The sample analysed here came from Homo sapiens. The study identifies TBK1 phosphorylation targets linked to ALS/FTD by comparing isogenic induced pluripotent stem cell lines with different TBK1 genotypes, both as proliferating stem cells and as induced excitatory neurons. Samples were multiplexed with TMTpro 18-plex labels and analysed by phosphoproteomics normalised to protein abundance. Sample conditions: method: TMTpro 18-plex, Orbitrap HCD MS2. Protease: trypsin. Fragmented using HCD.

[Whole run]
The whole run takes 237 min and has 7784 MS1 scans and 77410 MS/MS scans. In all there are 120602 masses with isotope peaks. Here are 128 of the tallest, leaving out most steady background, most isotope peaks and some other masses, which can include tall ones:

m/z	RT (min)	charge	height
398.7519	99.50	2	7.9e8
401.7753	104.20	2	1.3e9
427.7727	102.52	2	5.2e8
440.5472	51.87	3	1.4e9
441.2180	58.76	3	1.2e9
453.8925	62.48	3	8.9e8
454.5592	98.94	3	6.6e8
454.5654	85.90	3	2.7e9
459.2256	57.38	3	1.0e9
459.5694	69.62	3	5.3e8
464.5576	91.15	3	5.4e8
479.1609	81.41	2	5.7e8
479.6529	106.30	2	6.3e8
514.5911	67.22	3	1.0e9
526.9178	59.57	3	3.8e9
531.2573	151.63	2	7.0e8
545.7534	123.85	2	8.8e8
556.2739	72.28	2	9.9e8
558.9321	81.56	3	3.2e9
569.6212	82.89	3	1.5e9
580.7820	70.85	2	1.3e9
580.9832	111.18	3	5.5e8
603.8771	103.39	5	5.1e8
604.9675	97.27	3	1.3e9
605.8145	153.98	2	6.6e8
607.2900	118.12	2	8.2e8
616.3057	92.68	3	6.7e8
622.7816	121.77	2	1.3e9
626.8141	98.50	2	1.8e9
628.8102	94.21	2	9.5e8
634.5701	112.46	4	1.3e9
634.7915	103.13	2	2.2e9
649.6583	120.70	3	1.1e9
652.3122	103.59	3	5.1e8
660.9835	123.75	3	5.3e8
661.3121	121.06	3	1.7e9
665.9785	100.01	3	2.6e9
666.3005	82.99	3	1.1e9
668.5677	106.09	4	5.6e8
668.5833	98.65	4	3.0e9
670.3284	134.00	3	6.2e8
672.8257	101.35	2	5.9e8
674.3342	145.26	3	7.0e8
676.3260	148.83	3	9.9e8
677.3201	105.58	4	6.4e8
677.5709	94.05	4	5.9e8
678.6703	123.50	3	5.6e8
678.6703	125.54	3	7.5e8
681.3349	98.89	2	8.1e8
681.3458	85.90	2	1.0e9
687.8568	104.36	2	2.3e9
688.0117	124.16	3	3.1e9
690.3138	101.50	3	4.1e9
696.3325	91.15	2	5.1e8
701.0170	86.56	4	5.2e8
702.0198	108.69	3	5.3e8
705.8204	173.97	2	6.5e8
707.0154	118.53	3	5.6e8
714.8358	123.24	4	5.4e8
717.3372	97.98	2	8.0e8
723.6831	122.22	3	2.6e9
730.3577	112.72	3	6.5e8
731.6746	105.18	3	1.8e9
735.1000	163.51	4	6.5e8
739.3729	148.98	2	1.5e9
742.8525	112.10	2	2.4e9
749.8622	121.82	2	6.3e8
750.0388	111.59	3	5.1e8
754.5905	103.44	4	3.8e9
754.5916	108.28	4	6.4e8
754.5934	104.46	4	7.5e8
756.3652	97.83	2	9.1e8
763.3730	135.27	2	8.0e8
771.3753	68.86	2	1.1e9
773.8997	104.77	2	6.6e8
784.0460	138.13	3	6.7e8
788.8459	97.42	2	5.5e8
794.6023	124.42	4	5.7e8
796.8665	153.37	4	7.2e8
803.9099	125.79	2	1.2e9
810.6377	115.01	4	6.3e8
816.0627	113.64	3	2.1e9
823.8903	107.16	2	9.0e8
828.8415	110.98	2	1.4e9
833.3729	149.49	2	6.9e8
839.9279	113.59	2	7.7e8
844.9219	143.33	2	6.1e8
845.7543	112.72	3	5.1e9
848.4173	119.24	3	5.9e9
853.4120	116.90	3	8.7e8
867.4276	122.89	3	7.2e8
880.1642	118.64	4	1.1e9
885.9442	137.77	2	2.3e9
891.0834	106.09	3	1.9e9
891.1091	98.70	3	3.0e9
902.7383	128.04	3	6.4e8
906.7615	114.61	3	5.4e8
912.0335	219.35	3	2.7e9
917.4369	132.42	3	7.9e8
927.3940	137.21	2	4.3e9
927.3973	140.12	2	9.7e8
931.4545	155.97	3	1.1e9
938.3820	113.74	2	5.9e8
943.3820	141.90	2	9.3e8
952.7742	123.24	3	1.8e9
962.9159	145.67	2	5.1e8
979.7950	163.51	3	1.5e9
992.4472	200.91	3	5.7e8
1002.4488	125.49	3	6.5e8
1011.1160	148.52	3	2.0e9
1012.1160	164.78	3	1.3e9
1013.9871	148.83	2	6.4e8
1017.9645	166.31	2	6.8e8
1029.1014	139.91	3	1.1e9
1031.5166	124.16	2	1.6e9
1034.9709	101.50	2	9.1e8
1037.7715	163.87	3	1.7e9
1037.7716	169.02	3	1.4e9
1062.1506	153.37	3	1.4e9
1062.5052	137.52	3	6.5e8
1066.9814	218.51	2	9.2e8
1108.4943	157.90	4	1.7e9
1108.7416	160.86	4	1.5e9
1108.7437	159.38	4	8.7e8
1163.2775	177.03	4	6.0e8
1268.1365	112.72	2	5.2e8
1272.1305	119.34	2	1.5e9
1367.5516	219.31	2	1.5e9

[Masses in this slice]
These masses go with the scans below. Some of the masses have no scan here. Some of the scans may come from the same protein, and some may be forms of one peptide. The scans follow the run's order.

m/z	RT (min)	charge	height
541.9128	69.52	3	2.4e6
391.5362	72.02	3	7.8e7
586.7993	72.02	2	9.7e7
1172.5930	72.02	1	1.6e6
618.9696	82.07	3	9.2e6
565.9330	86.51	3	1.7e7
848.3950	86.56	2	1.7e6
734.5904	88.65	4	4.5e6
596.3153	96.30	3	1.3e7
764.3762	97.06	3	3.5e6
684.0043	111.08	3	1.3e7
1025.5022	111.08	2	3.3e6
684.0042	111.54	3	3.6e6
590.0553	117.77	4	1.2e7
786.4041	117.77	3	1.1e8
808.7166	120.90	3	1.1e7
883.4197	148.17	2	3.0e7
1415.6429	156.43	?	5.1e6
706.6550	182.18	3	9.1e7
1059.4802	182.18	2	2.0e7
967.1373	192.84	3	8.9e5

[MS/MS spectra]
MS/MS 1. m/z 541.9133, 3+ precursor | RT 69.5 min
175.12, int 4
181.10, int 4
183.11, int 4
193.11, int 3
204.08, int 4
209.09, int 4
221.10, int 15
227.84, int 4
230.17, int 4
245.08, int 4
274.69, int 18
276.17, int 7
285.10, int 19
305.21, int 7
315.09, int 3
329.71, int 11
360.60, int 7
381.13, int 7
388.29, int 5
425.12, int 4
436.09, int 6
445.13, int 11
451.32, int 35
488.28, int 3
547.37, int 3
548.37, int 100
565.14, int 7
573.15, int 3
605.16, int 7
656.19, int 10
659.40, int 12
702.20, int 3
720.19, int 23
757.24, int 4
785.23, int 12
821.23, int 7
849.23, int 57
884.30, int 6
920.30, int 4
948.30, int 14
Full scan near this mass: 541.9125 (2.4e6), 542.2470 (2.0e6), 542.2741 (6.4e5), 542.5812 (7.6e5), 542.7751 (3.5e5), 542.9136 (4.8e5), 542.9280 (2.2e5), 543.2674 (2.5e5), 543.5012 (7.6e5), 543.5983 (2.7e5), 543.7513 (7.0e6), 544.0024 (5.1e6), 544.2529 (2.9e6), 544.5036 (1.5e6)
Fragment ions:
ion	m/z
y1 +K[TMTpro]	451.32
y2 +P	548.37
y2(2+)	274.69
b2 +M[Oxidation]H	285.10
b3 +C[Carbamidomethyl]	445.13
b4 +C[Carbamidomethyl]	605.16
b5 +D	720.19
b5(2+)	360.60
b6 +E	849.23
b6(2+)	425.12
b7 +V	948.30
y3-NH3	659.40
b2-CH4SO	221.10
b3-CH4SO	381.13
b5-CH4SO	656.19
b6-CH4SO	785.23
b7-CH4SO	884.30
a6	821.23
a7	920.30
int DE	245.08
int C[Carbamidomethyl]C[Carbamidomethyl]D	436.09
int C[Carbamidomethyl]C[Carbamidomethyl]DE	565.14
int HC[Carbamidomethyl]C[Carbamidomethyl]D	573.15
tag ion	305.21
Best candidate: M[Oxidation]HC[Carbamidomethyl]C[Carbamidomethyl]DEVQPK[TMTpro], very strong
Source protein: DNA replication licensing factor MCM6 (MCM6, Q14566)

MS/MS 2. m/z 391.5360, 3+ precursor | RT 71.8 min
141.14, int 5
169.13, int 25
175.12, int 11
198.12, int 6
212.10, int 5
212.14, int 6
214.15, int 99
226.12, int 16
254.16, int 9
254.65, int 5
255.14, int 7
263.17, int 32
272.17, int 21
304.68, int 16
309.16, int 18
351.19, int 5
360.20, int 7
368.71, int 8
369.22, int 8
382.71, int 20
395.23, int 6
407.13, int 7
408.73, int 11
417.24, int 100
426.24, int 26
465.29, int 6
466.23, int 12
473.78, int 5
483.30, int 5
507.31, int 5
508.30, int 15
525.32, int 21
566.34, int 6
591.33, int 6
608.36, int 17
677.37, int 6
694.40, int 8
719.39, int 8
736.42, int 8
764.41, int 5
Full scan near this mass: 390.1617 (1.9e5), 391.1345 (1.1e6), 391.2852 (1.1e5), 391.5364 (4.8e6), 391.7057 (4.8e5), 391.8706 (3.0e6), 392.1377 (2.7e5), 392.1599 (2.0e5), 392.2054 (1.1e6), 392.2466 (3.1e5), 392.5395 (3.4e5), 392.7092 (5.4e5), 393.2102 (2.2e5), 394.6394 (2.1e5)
Fragment ions:
ion	m/z
y1 +R	175.12
b4	677.37
b5 +S	764.41
a5	736.42
Best candidate: [TMTpro]-AVDSSSM[Oxidation]R, strong
Source protein: Transcription elongation regulator 1 (TCERG1, O14776)

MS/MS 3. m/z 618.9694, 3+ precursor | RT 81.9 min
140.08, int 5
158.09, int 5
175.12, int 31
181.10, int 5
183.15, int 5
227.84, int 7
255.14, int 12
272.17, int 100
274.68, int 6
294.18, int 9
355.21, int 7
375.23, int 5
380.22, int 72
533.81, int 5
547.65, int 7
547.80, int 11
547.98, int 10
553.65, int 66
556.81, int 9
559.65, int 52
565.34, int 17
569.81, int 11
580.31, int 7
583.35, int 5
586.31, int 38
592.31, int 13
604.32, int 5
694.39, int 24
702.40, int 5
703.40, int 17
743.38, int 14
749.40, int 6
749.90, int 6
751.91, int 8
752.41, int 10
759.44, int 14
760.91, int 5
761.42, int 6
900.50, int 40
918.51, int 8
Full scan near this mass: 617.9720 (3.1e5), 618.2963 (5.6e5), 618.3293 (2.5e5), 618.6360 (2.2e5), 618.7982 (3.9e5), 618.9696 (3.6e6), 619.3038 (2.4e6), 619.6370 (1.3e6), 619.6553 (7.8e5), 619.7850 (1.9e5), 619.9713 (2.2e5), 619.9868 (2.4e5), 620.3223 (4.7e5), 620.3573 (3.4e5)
Fragment ions:
ion	m/z
y1 +R	175.12
y2 +P	272.17
b2(2+) +[TMTpro]-SR	274.68
y1-NH3	158.09
y2-NH3	255.14
y3-H3PO4	355.21
y5-H3PO4	565.34
y6-H3PO4	702.40
y8-H3PO4	900.50
b4-H3PO4	759.44
b4-H3PO4(2+)	380.22
b7-H3PO4(2+)	547.80
b10-H3PO4(2+)	743.38
parent-H3PO4(3+)	586.31
Best candidate: [TMTpro]-SRQT[Phospho]PTHPLT[Phospho]PR, strong; alternatively [TMTpro]-S[Phospho]RQTPTHPLT[Phospho]PR, very weak
The peaks do not settle the modification site.
Source protein: Origin recognition complex subunit 1 (ORC1, Q13415)

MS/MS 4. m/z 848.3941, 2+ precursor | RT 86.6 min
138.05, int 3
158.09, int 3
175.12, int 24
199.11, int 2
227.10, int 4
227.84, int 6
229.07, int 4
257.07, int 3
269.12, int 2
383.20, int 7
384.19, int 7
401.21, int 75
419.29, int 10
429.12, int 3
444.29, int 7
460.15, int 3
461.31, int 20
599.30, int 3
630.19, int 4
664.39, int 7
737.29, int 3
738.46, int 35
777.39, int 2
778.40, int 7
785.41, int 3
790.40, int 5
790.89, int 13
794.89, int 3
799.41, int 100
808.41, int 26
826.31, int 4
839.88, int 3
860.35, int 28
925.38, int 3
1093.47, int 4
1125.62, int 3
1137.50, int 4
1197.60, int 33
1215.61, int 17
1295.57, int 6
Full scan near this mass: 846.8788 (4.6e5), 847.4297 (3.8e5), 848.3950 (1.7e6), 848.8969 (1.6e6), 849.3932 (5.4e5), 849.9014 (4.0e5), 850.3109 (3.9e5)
Fragment ions:
ion	m/z
y1 +R	175.12
y3 +PE	401.21
y7	860.35
b1 +[TMTpro]-R	461.31
b8	1295.57
y1-NH3	158.09
y3-H2O	383.20
y3-NH3	384.19
y10-H3PO4	1137.50
b4-H3PO4	738.46
b8-H3PO4	1197.60
b8-H3PO4(2+)	599.30
parent-H3PO4(2+)	799.41
parent-NH3(2+)	839.88
int PE-CO	199.11
int PE	227.10
int PC[Carbamidomethyl]SD	460.15
Best candidate: [TMTpro]-RPPT[Phospho]PC[Carbamidomethyl]SDPER, strong
Source protein: HIRA-interacting protein 3 (HIRIP3, Q9BW71)

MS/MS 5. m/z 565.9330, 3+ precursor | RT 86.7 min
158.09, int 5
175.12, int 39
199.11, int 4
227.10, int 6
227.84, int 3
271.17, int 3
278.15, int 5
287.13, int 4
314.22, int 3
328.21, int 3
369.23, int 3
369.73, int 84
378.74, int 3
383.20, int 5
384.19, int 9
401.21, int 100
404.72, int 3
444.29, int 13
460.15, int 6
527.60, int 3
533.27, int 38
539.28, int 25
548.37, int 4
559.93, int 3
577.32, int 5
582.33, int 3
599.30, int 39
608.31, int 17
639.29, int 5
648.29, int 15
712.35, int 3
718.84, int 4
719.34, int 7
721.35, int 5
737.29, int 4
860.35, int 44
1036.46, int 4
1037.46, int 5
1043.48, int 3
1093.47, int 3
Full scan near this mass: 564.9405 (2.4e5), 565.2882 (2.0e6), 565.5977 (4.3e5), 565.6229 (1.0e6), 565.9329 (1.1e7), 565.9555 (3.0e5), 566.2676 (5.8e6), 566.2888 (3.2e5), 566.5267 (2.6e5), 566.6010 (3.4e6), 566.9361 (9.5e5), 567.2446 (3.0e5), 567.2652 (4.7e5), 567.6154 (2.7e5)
Same neutral mass as scan 4, in a different charge state and at about the same time. Recurring here: that scan's y1, y3 and y7.
Fragment ions:
ion	m/z
y1 +R	175.12
y3 +PE	401.21
y7	860.35
b3(2+) +[TMTpro]-RPP	328.21
b8(2+)	648.29
y1-NH3	158.09
y2-NH3	287.13
y3-H2O	383.20
y3-NH3	384.19
b2-NH3(2+)	271.17
b4-H3PO4(2+)	369.73
b8-H3PO4(2+)	599.30
b8-H2O(2+)	639.29
b10-H3PO4(2+)	712.35
parent-H3PO4(3+)	533.27
parent-H2O(3+)	559.93
int PE-CO	199.11
int PE	227.10
int PC[Carbamidomethyl]SD	460.15
Best candidate: [TMTpro]-RPPT[Phospho]PC[Carbamidomethyl]SDPER, strong
Source protein: HIRA-interacting protein 3 (HIRIP3, Q9BW71)

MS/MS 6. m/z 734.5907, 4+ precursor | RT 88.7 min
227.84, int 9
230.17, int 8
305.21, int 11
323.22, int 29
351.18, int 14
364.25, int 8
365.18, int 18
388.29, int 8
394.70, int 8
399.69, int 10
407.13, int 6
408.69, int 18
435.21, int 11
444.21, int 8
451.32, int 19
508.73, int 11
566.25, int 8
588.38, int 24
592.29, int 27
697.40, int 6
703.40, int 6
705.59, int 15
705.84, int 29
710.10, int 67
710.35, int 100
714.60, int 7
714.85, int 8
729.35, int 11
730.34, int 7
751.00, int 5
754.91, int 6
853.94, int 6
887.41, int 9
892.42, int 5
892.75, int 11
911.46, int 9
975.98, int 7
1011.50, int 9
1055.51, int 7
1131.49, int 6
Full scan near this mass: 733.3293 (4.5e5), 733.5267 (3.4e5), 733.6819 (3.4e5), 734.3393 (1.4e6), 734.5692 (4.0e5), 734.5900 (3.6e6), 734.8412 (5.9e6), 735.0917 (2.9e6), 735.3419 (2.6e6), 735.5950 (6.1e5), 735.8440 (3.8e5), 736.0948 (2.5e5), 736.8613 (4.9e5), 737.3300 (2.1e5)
Fragment ions:
ion	m/z
y5	592.29
y6 +H	729.35
y6(2+)	365.18
y7(2+) +S	408.69
y7-H2O(2+)	399.69
tag ion	305.21
Best candidate: [TMTpro]-M[Oxidation]EGLPYPTMSETMAVC[Carbamidomethyl]SHLGSC[Carbamidomethyl]R with an M+1 precursor, weak; alternatively [TMTpro]-MEGLPYPTMSETM[Oxidation]AVC[Carbamidomethyl]SHLGSC[Carbamidomethyl]R with an M+1 precursor, very weak; alternatively [TMTpro]-MEGLPYPTM[Oxidation]SETMAVC[Carbamidomethyl]SHLGSC[Carbamidomethyl]R with an M+1 precursor, very weak
The peaks do not settle the modification site.
Source protein: Origin recognition complex subunit 1 (ORC1, Q13415), if the peptide is right

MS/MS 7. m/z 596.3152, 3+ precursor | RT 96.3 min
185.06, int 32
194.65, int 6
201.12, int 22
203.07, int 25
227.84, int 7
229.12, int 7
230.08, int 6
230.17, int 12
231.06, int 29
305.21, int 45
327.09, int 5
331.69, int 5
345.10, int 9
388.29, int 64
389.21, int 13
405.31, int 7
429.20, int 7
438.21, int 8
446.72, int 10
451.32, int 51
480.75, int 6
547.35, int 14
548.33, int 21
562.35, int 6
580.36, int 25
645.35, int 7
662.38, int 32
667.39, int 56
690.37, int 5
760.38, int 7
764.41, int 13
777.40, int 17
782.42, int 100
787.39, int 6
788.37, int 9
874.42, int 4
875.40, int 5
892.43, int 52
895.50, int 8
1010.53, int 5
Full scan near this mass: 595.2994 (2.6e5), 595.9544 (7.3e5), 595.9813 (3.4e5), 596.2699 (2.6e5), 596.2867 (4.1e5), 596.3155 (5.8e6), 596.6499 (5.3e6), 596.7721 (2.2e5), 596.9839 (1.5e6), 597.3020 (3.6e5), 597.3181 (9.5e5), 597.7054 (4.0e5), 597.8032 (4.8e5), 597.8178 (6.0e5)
Fragment ions:
ion	m/z
y1 +K[TMTpro]	451.32
y2 +E	580.36
y3 +S	667.39
y4 +D	782.42
y5 +I	895.50
y6 +D	1010.53
b2 +DD	231.06
b3 +N	345.10
b4 +K[TMTpro]	777.40
b4(2+)	389.21
b5 +D	892.43
b5(2+)	446.72
y2-H2O	562.35
y4-H2O	764.41
b3-H2O	327.09
b4-NH3	760.38
b5-H2O	874.42
b5-NH3	875.40
b5-NH3(2+)	438.21
a2	203.07
int DI-CO	201.12
int DI	229.12
int DN	230.08
int NK[TMTpro]	547.35
int K[TMTpro]D	548.33
int DNK[TMTpro]	662.38
tag ion	305.21
Best candidate: DDNK[TMTpro]DIDSEK[TMTpro], very strong
Source protein: Transcription elongation regulator 1 (TCERG1, O14776)

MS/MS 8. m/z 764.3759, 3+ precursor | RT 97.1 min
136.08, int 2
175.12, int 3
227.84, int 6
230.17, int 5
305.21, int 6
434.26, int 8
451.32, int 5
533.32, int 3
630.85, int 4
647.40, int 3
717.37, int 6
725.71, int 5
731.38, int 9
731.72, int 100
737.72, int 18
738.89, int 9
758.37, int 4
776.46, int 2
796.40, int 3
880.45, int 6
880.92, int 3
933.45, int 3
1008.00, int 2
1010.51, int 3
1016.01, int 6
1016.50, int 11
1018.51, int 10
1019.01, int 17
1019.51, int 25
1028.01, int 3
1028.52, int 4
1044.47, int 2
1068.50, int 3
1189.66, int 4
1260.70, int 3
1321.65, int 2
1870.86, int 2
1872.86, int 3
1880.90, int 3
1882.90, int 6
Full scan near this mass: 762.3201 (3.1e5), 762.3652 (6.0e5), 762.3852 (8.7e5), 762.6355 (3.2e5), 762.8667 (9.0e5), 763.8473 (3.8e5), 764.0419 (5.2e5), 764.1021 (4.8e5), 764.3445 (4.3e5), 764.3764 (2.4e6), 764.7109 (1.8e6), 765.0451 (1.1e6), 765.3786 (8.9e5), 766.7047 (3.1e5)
Fragment ions:
ion	m/z
y1 +K[TMTpro]	451.32
y9	1189.66
y10 +A	1260.70
y10(2+)	630.85
y12(2+) +SE	738.89
y13(2+) +D	796.40
b1 +[TMTpro]-E	434.26
b2 +V	533.32
y4-NH3	776.46
y15-H3PO4(2+)	880.45
b4-H3PO4	717.37
b6-H3PO4	933.45
parent-H3PO4(3+)	731.72
parent-H2O(3+)	758.37
tag ion	305.21
Best candidate: [TMTpro]-EVS[Phospho]DSEAGGGPQGERK[TMTpro], strong
Source protein: HIRA-interacting protein 3 (HIRIP3, Q9BW71)

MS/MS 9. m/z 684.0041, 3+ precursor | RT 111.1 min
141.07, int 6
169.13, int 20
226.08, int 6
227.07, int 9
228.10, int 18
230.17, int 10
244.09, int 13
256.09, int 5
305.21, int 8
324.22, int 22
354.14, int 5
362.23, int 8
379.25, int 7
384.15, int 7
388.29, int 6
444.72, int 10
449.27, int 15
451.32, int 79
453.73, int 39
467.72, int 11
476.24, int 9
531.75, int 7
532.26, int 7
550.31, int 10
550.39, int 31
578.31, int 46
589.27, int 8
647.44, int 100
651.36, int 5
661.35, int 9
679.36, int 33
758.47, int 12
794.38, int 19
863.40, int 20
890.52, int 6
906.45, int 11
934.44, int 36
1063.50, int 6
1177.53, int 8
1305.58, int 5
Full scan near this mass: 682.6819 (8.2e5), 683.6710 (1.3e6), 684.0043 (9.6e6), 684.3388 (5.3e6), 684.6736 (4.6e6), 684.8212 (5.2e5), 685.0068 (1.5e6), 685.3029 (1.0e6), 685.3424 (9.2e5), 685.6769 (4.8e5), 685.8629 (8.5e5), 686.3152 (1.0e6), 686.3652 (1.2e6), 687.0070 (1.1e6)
Fragment ions:
ion	m/z
y1 +K[TMTpro]	451.32
y2 +V	550.39
y3 +P	647.44
y3(2+)	324.22
y5 +DQ	890.52
b1 +[TMTpro]-G	362.23
b2 +S	449.27
b3 +E	578.31
b4 +T	679.36
b5 +D	794.38
y4-NH3	758.47
b4-H2O	661.35
b6-H3PO4	863.40
b7-H3PO4	934.44
b9-H3PO4	1177.53
b10-H3PO4	1305.58
a3	550.31
a4	651.36
int QD	244.09
tag ion	305.21
Best candidate: [TMTpro]-GSETDS[Phospho]AQDQPVK[TMTpro], very strong
Source protein: Glycylpeptide N-tetradecanoyltransferase 1 (NMT1, P30419)

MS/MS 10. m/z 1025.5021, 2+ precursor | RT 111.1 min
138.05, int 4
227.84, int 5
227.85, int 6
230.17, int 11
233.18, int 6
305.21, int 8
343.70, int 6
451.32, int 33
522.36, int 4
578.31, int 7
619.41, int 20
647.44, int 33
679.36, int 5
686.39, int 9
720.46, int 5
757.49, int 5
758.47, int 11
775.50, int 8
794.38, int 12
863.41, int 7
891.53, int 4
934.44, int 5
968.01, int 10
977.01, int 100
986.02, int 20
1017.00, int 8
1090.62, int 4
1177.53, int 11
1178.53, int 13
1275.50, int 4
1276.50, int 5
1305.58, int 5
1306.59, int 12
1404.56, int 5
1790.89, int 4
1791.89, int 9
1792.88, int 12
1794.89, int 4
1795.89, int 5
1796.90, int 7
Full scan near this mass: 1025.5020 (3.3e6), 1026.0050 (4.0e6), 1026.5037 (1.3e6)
Same neutral mass as scan 9, at another charge and at about the same time. Recurring here: that scan's b3, b4, b5, y1 and y3.
Fragment ions:
ion	m/z
y1 +K[TMTpro]	451.32
y3 +PV	647.44
y4 +Q	775.50
b3 +[TMTpro]-GSE	578.31
b4 +T	679.36
b5 +D	794.38
b9	1275.50
y4-H2O	757.49
y4-NH3	758.47
b6-H3PO4	863.41
b7-H3PO4	934.44
b9-H3PO4	1177.53
b10-H3PO4	1305.58
parent-NH3(2+)	1017.00
tag ion	305.21
b9-H3PO4+i	1178.53
b9+i	1276.50
Best candidate: [TMTpro]-GSETDS[Phospho]AQDQPVK[TMTpro], very strong
Source protein: Glycylpeptide N-tetradecanoyltransferase 1 (NMT1, P30419)

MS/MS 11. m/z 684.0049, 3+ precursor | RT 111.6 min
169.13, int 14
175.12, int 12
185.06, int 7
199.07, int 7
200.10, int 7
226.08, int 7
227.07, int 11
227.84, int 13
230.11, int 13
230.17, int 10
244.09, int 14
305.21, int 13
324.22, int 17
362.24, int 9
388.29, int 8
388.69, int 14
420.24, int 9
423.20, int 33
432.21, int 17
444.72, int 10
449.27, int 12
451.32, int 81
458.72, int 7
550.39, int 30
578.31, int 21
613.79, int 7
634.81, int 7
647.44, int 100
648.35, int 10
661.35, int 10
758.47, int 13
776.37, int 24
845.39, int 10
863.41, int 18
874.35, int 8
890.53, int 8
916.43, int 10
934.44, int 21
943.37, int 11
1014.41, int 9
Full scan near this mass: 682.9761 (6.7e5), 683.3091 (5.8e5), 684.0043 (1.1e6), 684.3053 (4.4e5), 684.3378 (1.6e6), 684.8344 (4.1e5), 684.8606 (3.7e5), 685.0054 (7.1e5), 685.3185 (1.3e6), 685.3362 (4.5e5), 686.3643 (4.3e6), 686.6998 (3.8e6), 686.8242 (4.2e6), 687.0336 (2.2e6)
Same precursor as scan 9. A modification may sit on another residue here, which would move the fragments between the two sites. Recurring here: scan 9's b1, b2, b3, y1, y2, y3, y3(2+) and y5.
Fragment ions:
ion	m/z
y1 +K[TMTpro]	451.32
y2 +V	550.39
y3 +P	647.44
y3(2+)	324.22
y5 +DQ	890.53
b1 +[TMTpro]-G	362.24
b2 +S	449.27
b3 +E	578.31
b5 +T[Phospho]D	874.35
y4-NH3	758.47
b4-H3PO4	661.35
b5-H3PO4	776.37
b6-H3PO4	863.41
b6-H2O	943.37
b7-H3PO4	934.44
b7-H2O	1014.41
int AQ	200.10
int QD	244.09
tag ion	305.21
Best candidate: [TMTpro]-GSET[Phospho]DSAQDQPVK[TMTpro], very strong
Source protein: Glycylpeptide N-tetradecanoyltransferase 1 (NMT1, P30419)

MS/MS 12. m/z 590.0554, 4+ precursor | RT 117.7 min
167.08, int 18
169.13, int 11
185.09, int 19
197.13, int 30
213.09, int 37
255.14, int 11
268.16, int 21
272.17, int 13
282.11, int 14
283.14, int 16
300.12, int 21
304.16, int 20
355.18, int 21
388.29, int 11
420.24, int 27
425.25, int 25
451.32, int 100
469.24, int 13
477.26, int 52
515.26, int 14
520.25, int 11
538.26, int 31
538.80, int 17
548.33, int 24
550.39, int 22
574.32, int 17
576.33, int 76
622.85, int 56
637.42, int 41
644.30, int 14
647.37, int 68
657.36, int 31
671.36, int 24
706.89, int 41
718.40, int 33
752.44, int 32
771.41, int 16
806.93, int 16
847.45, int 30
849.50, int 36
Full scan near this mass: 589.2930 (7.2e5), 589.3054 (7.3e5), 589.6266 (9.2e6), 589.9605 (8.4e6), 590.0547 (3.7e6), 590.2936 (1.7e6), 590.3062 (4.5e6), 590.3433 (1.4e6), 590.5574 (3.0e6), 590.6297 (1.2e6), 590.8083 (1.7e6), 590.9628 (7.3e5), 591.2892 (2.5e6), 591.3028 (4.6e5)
Fragment ions:
ion	m/z
y2 +PR	272.17
y4 +EN	515.26
y5 +E	644.30
y6(2+) +K[TMTpro]	538.80
y7(2+) +A	574.32
y8(2+) +P	622.85
b1 +[TMTpro]-N[Deamidated]	420.24
b2 +G	477.26
b3 +V	576.33
b4 +A	647.37
b5 +A	718.40
b6 +E	847.45
y2-NH3	255.14
y9-H3PO4(2+)	657.36
y10-H3PO4(2+)	706.89
y11-H3PO4(2+)	771.41
y12-H3PO4(2+)	806.93
a3	548.33
Best candidate: [TMTpro]-N[Deamidated]GVAAEVS[Phospho]PAK[TMTpro]EENPR, strong
Source protein: HIRA-interacting protein 3 (HIRIP3, Q9BW71)

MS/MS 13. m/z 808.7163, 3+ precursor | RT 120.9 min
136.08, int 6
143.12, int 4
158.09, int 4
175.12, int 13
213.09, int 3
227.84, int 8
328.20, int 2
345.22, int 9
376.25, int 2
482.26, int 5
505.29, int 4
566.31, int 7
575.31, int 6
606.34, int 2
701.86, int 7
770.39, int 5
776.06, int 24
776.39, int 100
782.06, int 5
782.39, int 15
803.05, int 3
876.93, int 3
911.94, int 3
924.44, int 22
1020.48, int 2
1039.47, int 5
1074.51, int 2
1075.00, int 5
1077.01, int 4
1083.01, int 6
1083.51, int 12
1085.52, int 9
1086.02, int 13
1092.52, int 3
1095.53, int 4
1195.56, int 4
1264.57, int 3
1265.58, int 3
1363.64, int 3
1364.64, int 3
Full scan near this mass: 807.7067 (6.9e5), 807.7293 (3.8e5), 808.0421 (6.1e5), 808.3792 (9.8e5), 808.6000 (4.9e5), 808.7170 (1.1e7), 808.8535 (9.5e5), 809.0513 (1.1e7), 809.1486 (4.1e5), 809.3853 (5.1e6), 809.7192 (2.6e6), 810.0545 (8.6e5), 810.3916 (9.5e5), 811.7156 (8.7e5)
Fragment ions:
ion	m/z
y1 +R	175.12
y3 +GI	345.22
y5 +TE	575.31
y8 +GYE	924.44
y9 +D	1039.47
y11 +GV	1195.56
b1 +[TMTpro]-A	376.25
b2 +E	505.29
b3 +T	606.34
b6(2+) +NSR	482.26
y1-NH3	158.09
y3-NH3	328.20
y12-H3PO4	1264.57
y13-H3PO4	1363.64
b8-H3PO4(2+)	566.31
b11-H3PO4(2+)	701.86
parent-H3PO4(3+)	776.06
parent-NH3(3+)	803.05
imm(Y)	136.08
y12-H3PO4+i	1265.58
y13-H3PO4+i	1364.64
Best candidate: [TMTpro]-AETNSRVS[Phospho]GVDGYETEGIR, very strong
Source protein: DNA replication licensing factor MCM6 (MCM6, Q14566)

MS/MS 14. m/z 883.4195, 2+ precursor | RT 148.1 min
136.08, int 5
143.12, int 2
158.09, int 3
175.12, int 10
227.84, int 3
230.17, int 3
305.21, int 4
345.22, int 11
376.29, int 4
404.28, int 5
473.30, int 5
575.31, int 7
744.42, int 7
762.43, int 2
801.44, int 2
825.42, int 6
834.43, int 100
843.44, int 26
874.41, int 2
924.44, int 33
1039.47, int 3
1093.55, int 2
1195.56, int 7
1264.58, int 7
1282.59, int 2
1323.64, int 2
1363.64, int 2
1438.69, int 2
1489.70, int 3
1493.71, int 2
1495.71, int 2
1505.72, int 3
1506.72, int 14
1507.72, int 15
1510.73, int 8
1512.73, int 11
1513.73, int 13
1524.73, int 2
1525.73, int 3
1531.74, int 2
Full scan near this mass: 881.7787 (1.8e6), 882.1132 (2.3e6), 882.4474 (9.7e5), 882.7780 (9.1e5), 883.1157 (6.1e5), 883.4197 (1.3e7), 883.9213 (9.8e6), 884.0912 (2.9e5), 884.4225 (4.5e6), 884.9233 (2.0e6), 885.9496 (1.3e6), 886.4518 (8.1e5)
Compared with scan 13, this peptide measures about 658.30 Da lighter. The peaks in common include scan 13's y1, y3, y5, y8, y9 and y11.
Fragment ions:
ion	m/z
y1 +R	175.12
y3 +GI	345.22
y5 +TE	575.31
y8 +GYE	924.44
y9 +D	1039.47
y11 +GV	1195.56
b1 +[TMTpro]-V	404.28
y1-NH3	158.09
y12-H3PO4	1264.58
b2-H3PO4	473.30
b5-H3PO4	744.42
b6-H3PO4	801.44
b8-H3PO4	1093.55
b10-H3PO4	1323.64
a1	376.29
parent-H3PO4(2+)	834.43
parent-H2O(2+)	874.41
imm(Y)	136.08
tag ion	305.21
Best candidate: [TMTpro]-VS[Phospho]GVDGYETEGIR, very strong
Source protein: DNA replication licensing factor MCM6 (MCM6, Q14566)

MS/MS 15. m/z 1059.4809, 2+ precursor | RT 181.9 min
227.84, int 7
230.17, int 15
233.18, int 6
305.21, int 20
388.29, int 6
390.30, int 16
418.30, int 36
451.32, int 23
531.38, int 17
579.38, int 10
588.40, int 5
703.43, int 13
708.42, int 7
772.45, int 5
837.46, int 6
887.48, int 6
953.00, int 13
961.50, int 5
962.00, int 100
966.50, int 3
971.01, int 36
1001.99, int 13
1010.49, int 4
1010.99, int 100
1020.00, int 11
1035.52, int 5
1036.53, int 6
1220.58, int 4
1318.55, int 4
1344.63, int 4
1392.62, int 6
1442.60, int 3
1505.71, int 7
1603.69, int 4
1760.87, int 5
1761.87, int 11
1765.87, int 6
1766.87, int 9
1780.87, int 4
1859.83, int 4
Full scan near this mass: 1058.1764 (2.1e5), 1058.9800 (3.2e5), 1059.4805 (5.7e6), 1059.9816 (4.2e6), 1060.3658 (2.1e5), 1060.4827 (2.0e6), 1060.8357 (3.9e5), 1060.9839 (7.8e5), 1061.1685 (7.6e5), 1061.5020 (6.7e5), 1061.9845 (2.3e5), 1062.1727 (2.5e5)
Fragment ions:
ion	m/z
y1 +K[TMTpro]	451.32
y2 +Q	579.38
y3 +E	708.42
y4 +E	837.46
y5 +E	966.50
b1 +[TMTpro]-L	418.30
b2 +L	531.38
b3 +G	588.40
b4 +D	703.43
y6-H3PO4	1035.52
b5-H3PO4	772.45
b6-H3PO4	887.48
a1	390.30
parent-H3PO4(2+)	1010.49
tag ion	305.21
y6-H3PO4+i	1036.53
Best candidate: [TMTpro]-LLGDS[Phospho]DS[Phospho]EEEQK[TMTpro], very strong
Source protein: HIRA-interacting protein 3 (HIRIP3, Q9BW71)

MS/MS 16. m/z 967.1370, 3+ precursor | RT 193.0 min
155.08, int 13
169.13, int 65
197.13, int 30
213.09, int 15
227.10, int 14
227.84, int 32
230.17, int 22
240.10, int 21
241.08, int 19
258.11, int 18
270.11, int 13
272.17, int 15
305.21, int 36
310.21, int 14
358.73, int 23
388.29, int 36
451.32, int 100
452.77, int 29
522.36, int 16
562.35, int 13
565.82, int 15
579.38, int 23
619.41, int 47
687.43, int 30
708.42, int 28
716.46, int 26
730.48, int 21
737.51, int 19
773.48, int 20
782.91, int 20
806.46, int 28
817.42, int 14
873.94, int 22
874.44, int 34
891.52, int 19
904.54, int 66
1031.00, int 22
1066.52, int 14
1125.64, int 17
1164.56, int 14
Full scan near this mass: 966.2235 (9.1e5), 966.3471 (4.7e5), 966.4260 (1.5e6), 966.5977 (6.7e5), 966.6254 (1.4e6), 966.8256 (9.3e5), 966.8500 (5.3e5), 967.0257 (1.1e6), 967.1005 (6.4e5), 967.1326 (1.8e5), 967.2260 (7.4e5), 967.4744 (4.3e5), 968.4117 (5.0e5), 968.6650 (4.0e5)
Fragment ions:
ion	m/z
y1 +K[TMTpro]	451.32
y2 +A	522.36
y3 +P	619.41
y3(2+)	310.21
y4 +P	716.46
y4(2+)	358.73
y5 +G	773.48
tag ion	305.21
Best candidate: [TMTpro]-FNSESESGSEASSPDYFGPPAK[TMTpro] with an M+1 precursor, weak
Source protein: HIRA-interacting protein 3 (HIRIP3, Q9BW71), if the peptide is right

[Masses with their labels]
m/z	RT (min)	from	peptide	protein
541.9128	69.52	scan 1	M[Oxidation]HC[Carbamidomethyl]C[Carbamidomethyl]DEVQPK[TMTpro]	MCM6
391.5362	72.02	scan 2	[TMTpro]-AVDSSSM[Oxidation]R	TCERG1
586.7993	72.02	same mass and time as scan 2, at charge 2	[TMTpro]-AVDSSSM[Oxidation]R	TCERG1
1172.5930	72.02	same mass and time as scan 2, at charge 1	[TMTpro]-AVDSSSM[Oxidation]R	TCERG1
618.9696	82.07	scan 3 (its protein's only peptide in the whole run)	[TMTpro]-SRQT[Phospho]PTHPLT[Phospho]PR (site uncertain)	ORC1 (rests on one peptide)
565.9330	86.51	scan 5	[TMTpro]-RPPT[Phospho]PC[Carbamidomethyl]SDPER	HIRIP3
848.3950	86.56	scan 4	[TMTpro]-RPPT[Phospho]PC[Carbamidomethyl]SDPER	HIRIP3
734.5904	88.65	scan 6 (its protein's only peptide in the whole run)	[TMTpro]-M[Oxidation]EGLPYPTMSETMAVC[Carbamidomethyl]SHLGSC[Carbamidomethyl]R with an M+1 precursor (only a guess)	ORC1, if the peptide is right (rests on one peptide)
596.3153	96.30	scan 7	DDNK[TMTpro]DIDSEK[TMTpro]	TCERG1
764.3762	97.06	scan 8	[TMTpro]-EVS[Phospho]DSEAGGGPQGERK[TMTpro]	HIRIP3
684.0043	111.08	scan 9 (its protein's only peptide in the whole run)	[TMTpro]-GSETDS[Phospho]AQDQPVK[TMTpro]	NMT1 (rests on one peptide)
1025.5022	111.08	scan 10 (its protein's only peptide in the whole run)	[TMTpro]-GSETDS[Phospho]AQDQPVK[TMTpro]	NMT1 (rests on one peptide)
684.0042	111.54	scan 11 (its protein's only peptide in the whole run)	[TMTpro]-GSET[Phospho]DSAQDQPVK[TMTpro]	NMT1 (rests on one peptide)
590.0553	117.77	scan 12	[TMTpro]-N[Deamidated]GVAAEVS[Phospho]PAK[TMTpro]EENPR	HIRIP3
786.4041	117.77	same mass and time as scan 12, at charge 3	[TMTpro]-N[Deamidated]GVAAEVS[Phospho]PAK[TMTpro]EENPR	HIRIP3
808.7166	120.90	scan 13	[TMTpro]-AETNSRVS[Phospho]GVDGYETEGIR	MCM6
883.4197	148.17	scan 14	[TMTpro]-VS[Phospho]GVDGYETEGIR	MCM6
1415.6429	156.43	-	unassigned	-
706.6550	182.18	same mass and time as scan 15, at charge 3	[TMTpro]-LLGDS[Phospho]DS[Phospho]EEEQK[TMTpro]	HIRIP3
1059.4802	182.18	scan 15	[TMTpro]-LLGDS[Phospho]DS[Phospho]EEEQK[TMTpro]	HIRIP3
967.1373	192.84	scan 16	[TMTpro]-FNSESESGSEASSPDYFGPPAK[TMTpro] with an M+1 precursor (uncertain)	HIRIP3, if the peptide is right

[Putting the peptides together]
- Scans 1, 13 and 14: 3 peptides of DNA replication licensing factor MCM6 (MCM6, Q14566). These scans cover residues 264-282 and 634-643 of its 821 residues.
- Scans 2 and 7: 2 peptides of Transcription elongation regulator 1 (TCERG1, O14776). These scans cover residues 631-640 and 829-836 of its 1098 residues.
- Scans 4, 5, 8, 12 and 15: 4 peptides of HIRA-interacting protein 3 (HIRIP3, Q9BW71). These scans cover residues 81-91, 118-133, 285-296 and 368-383 of its 556 residues. Scan 16 may belong here too.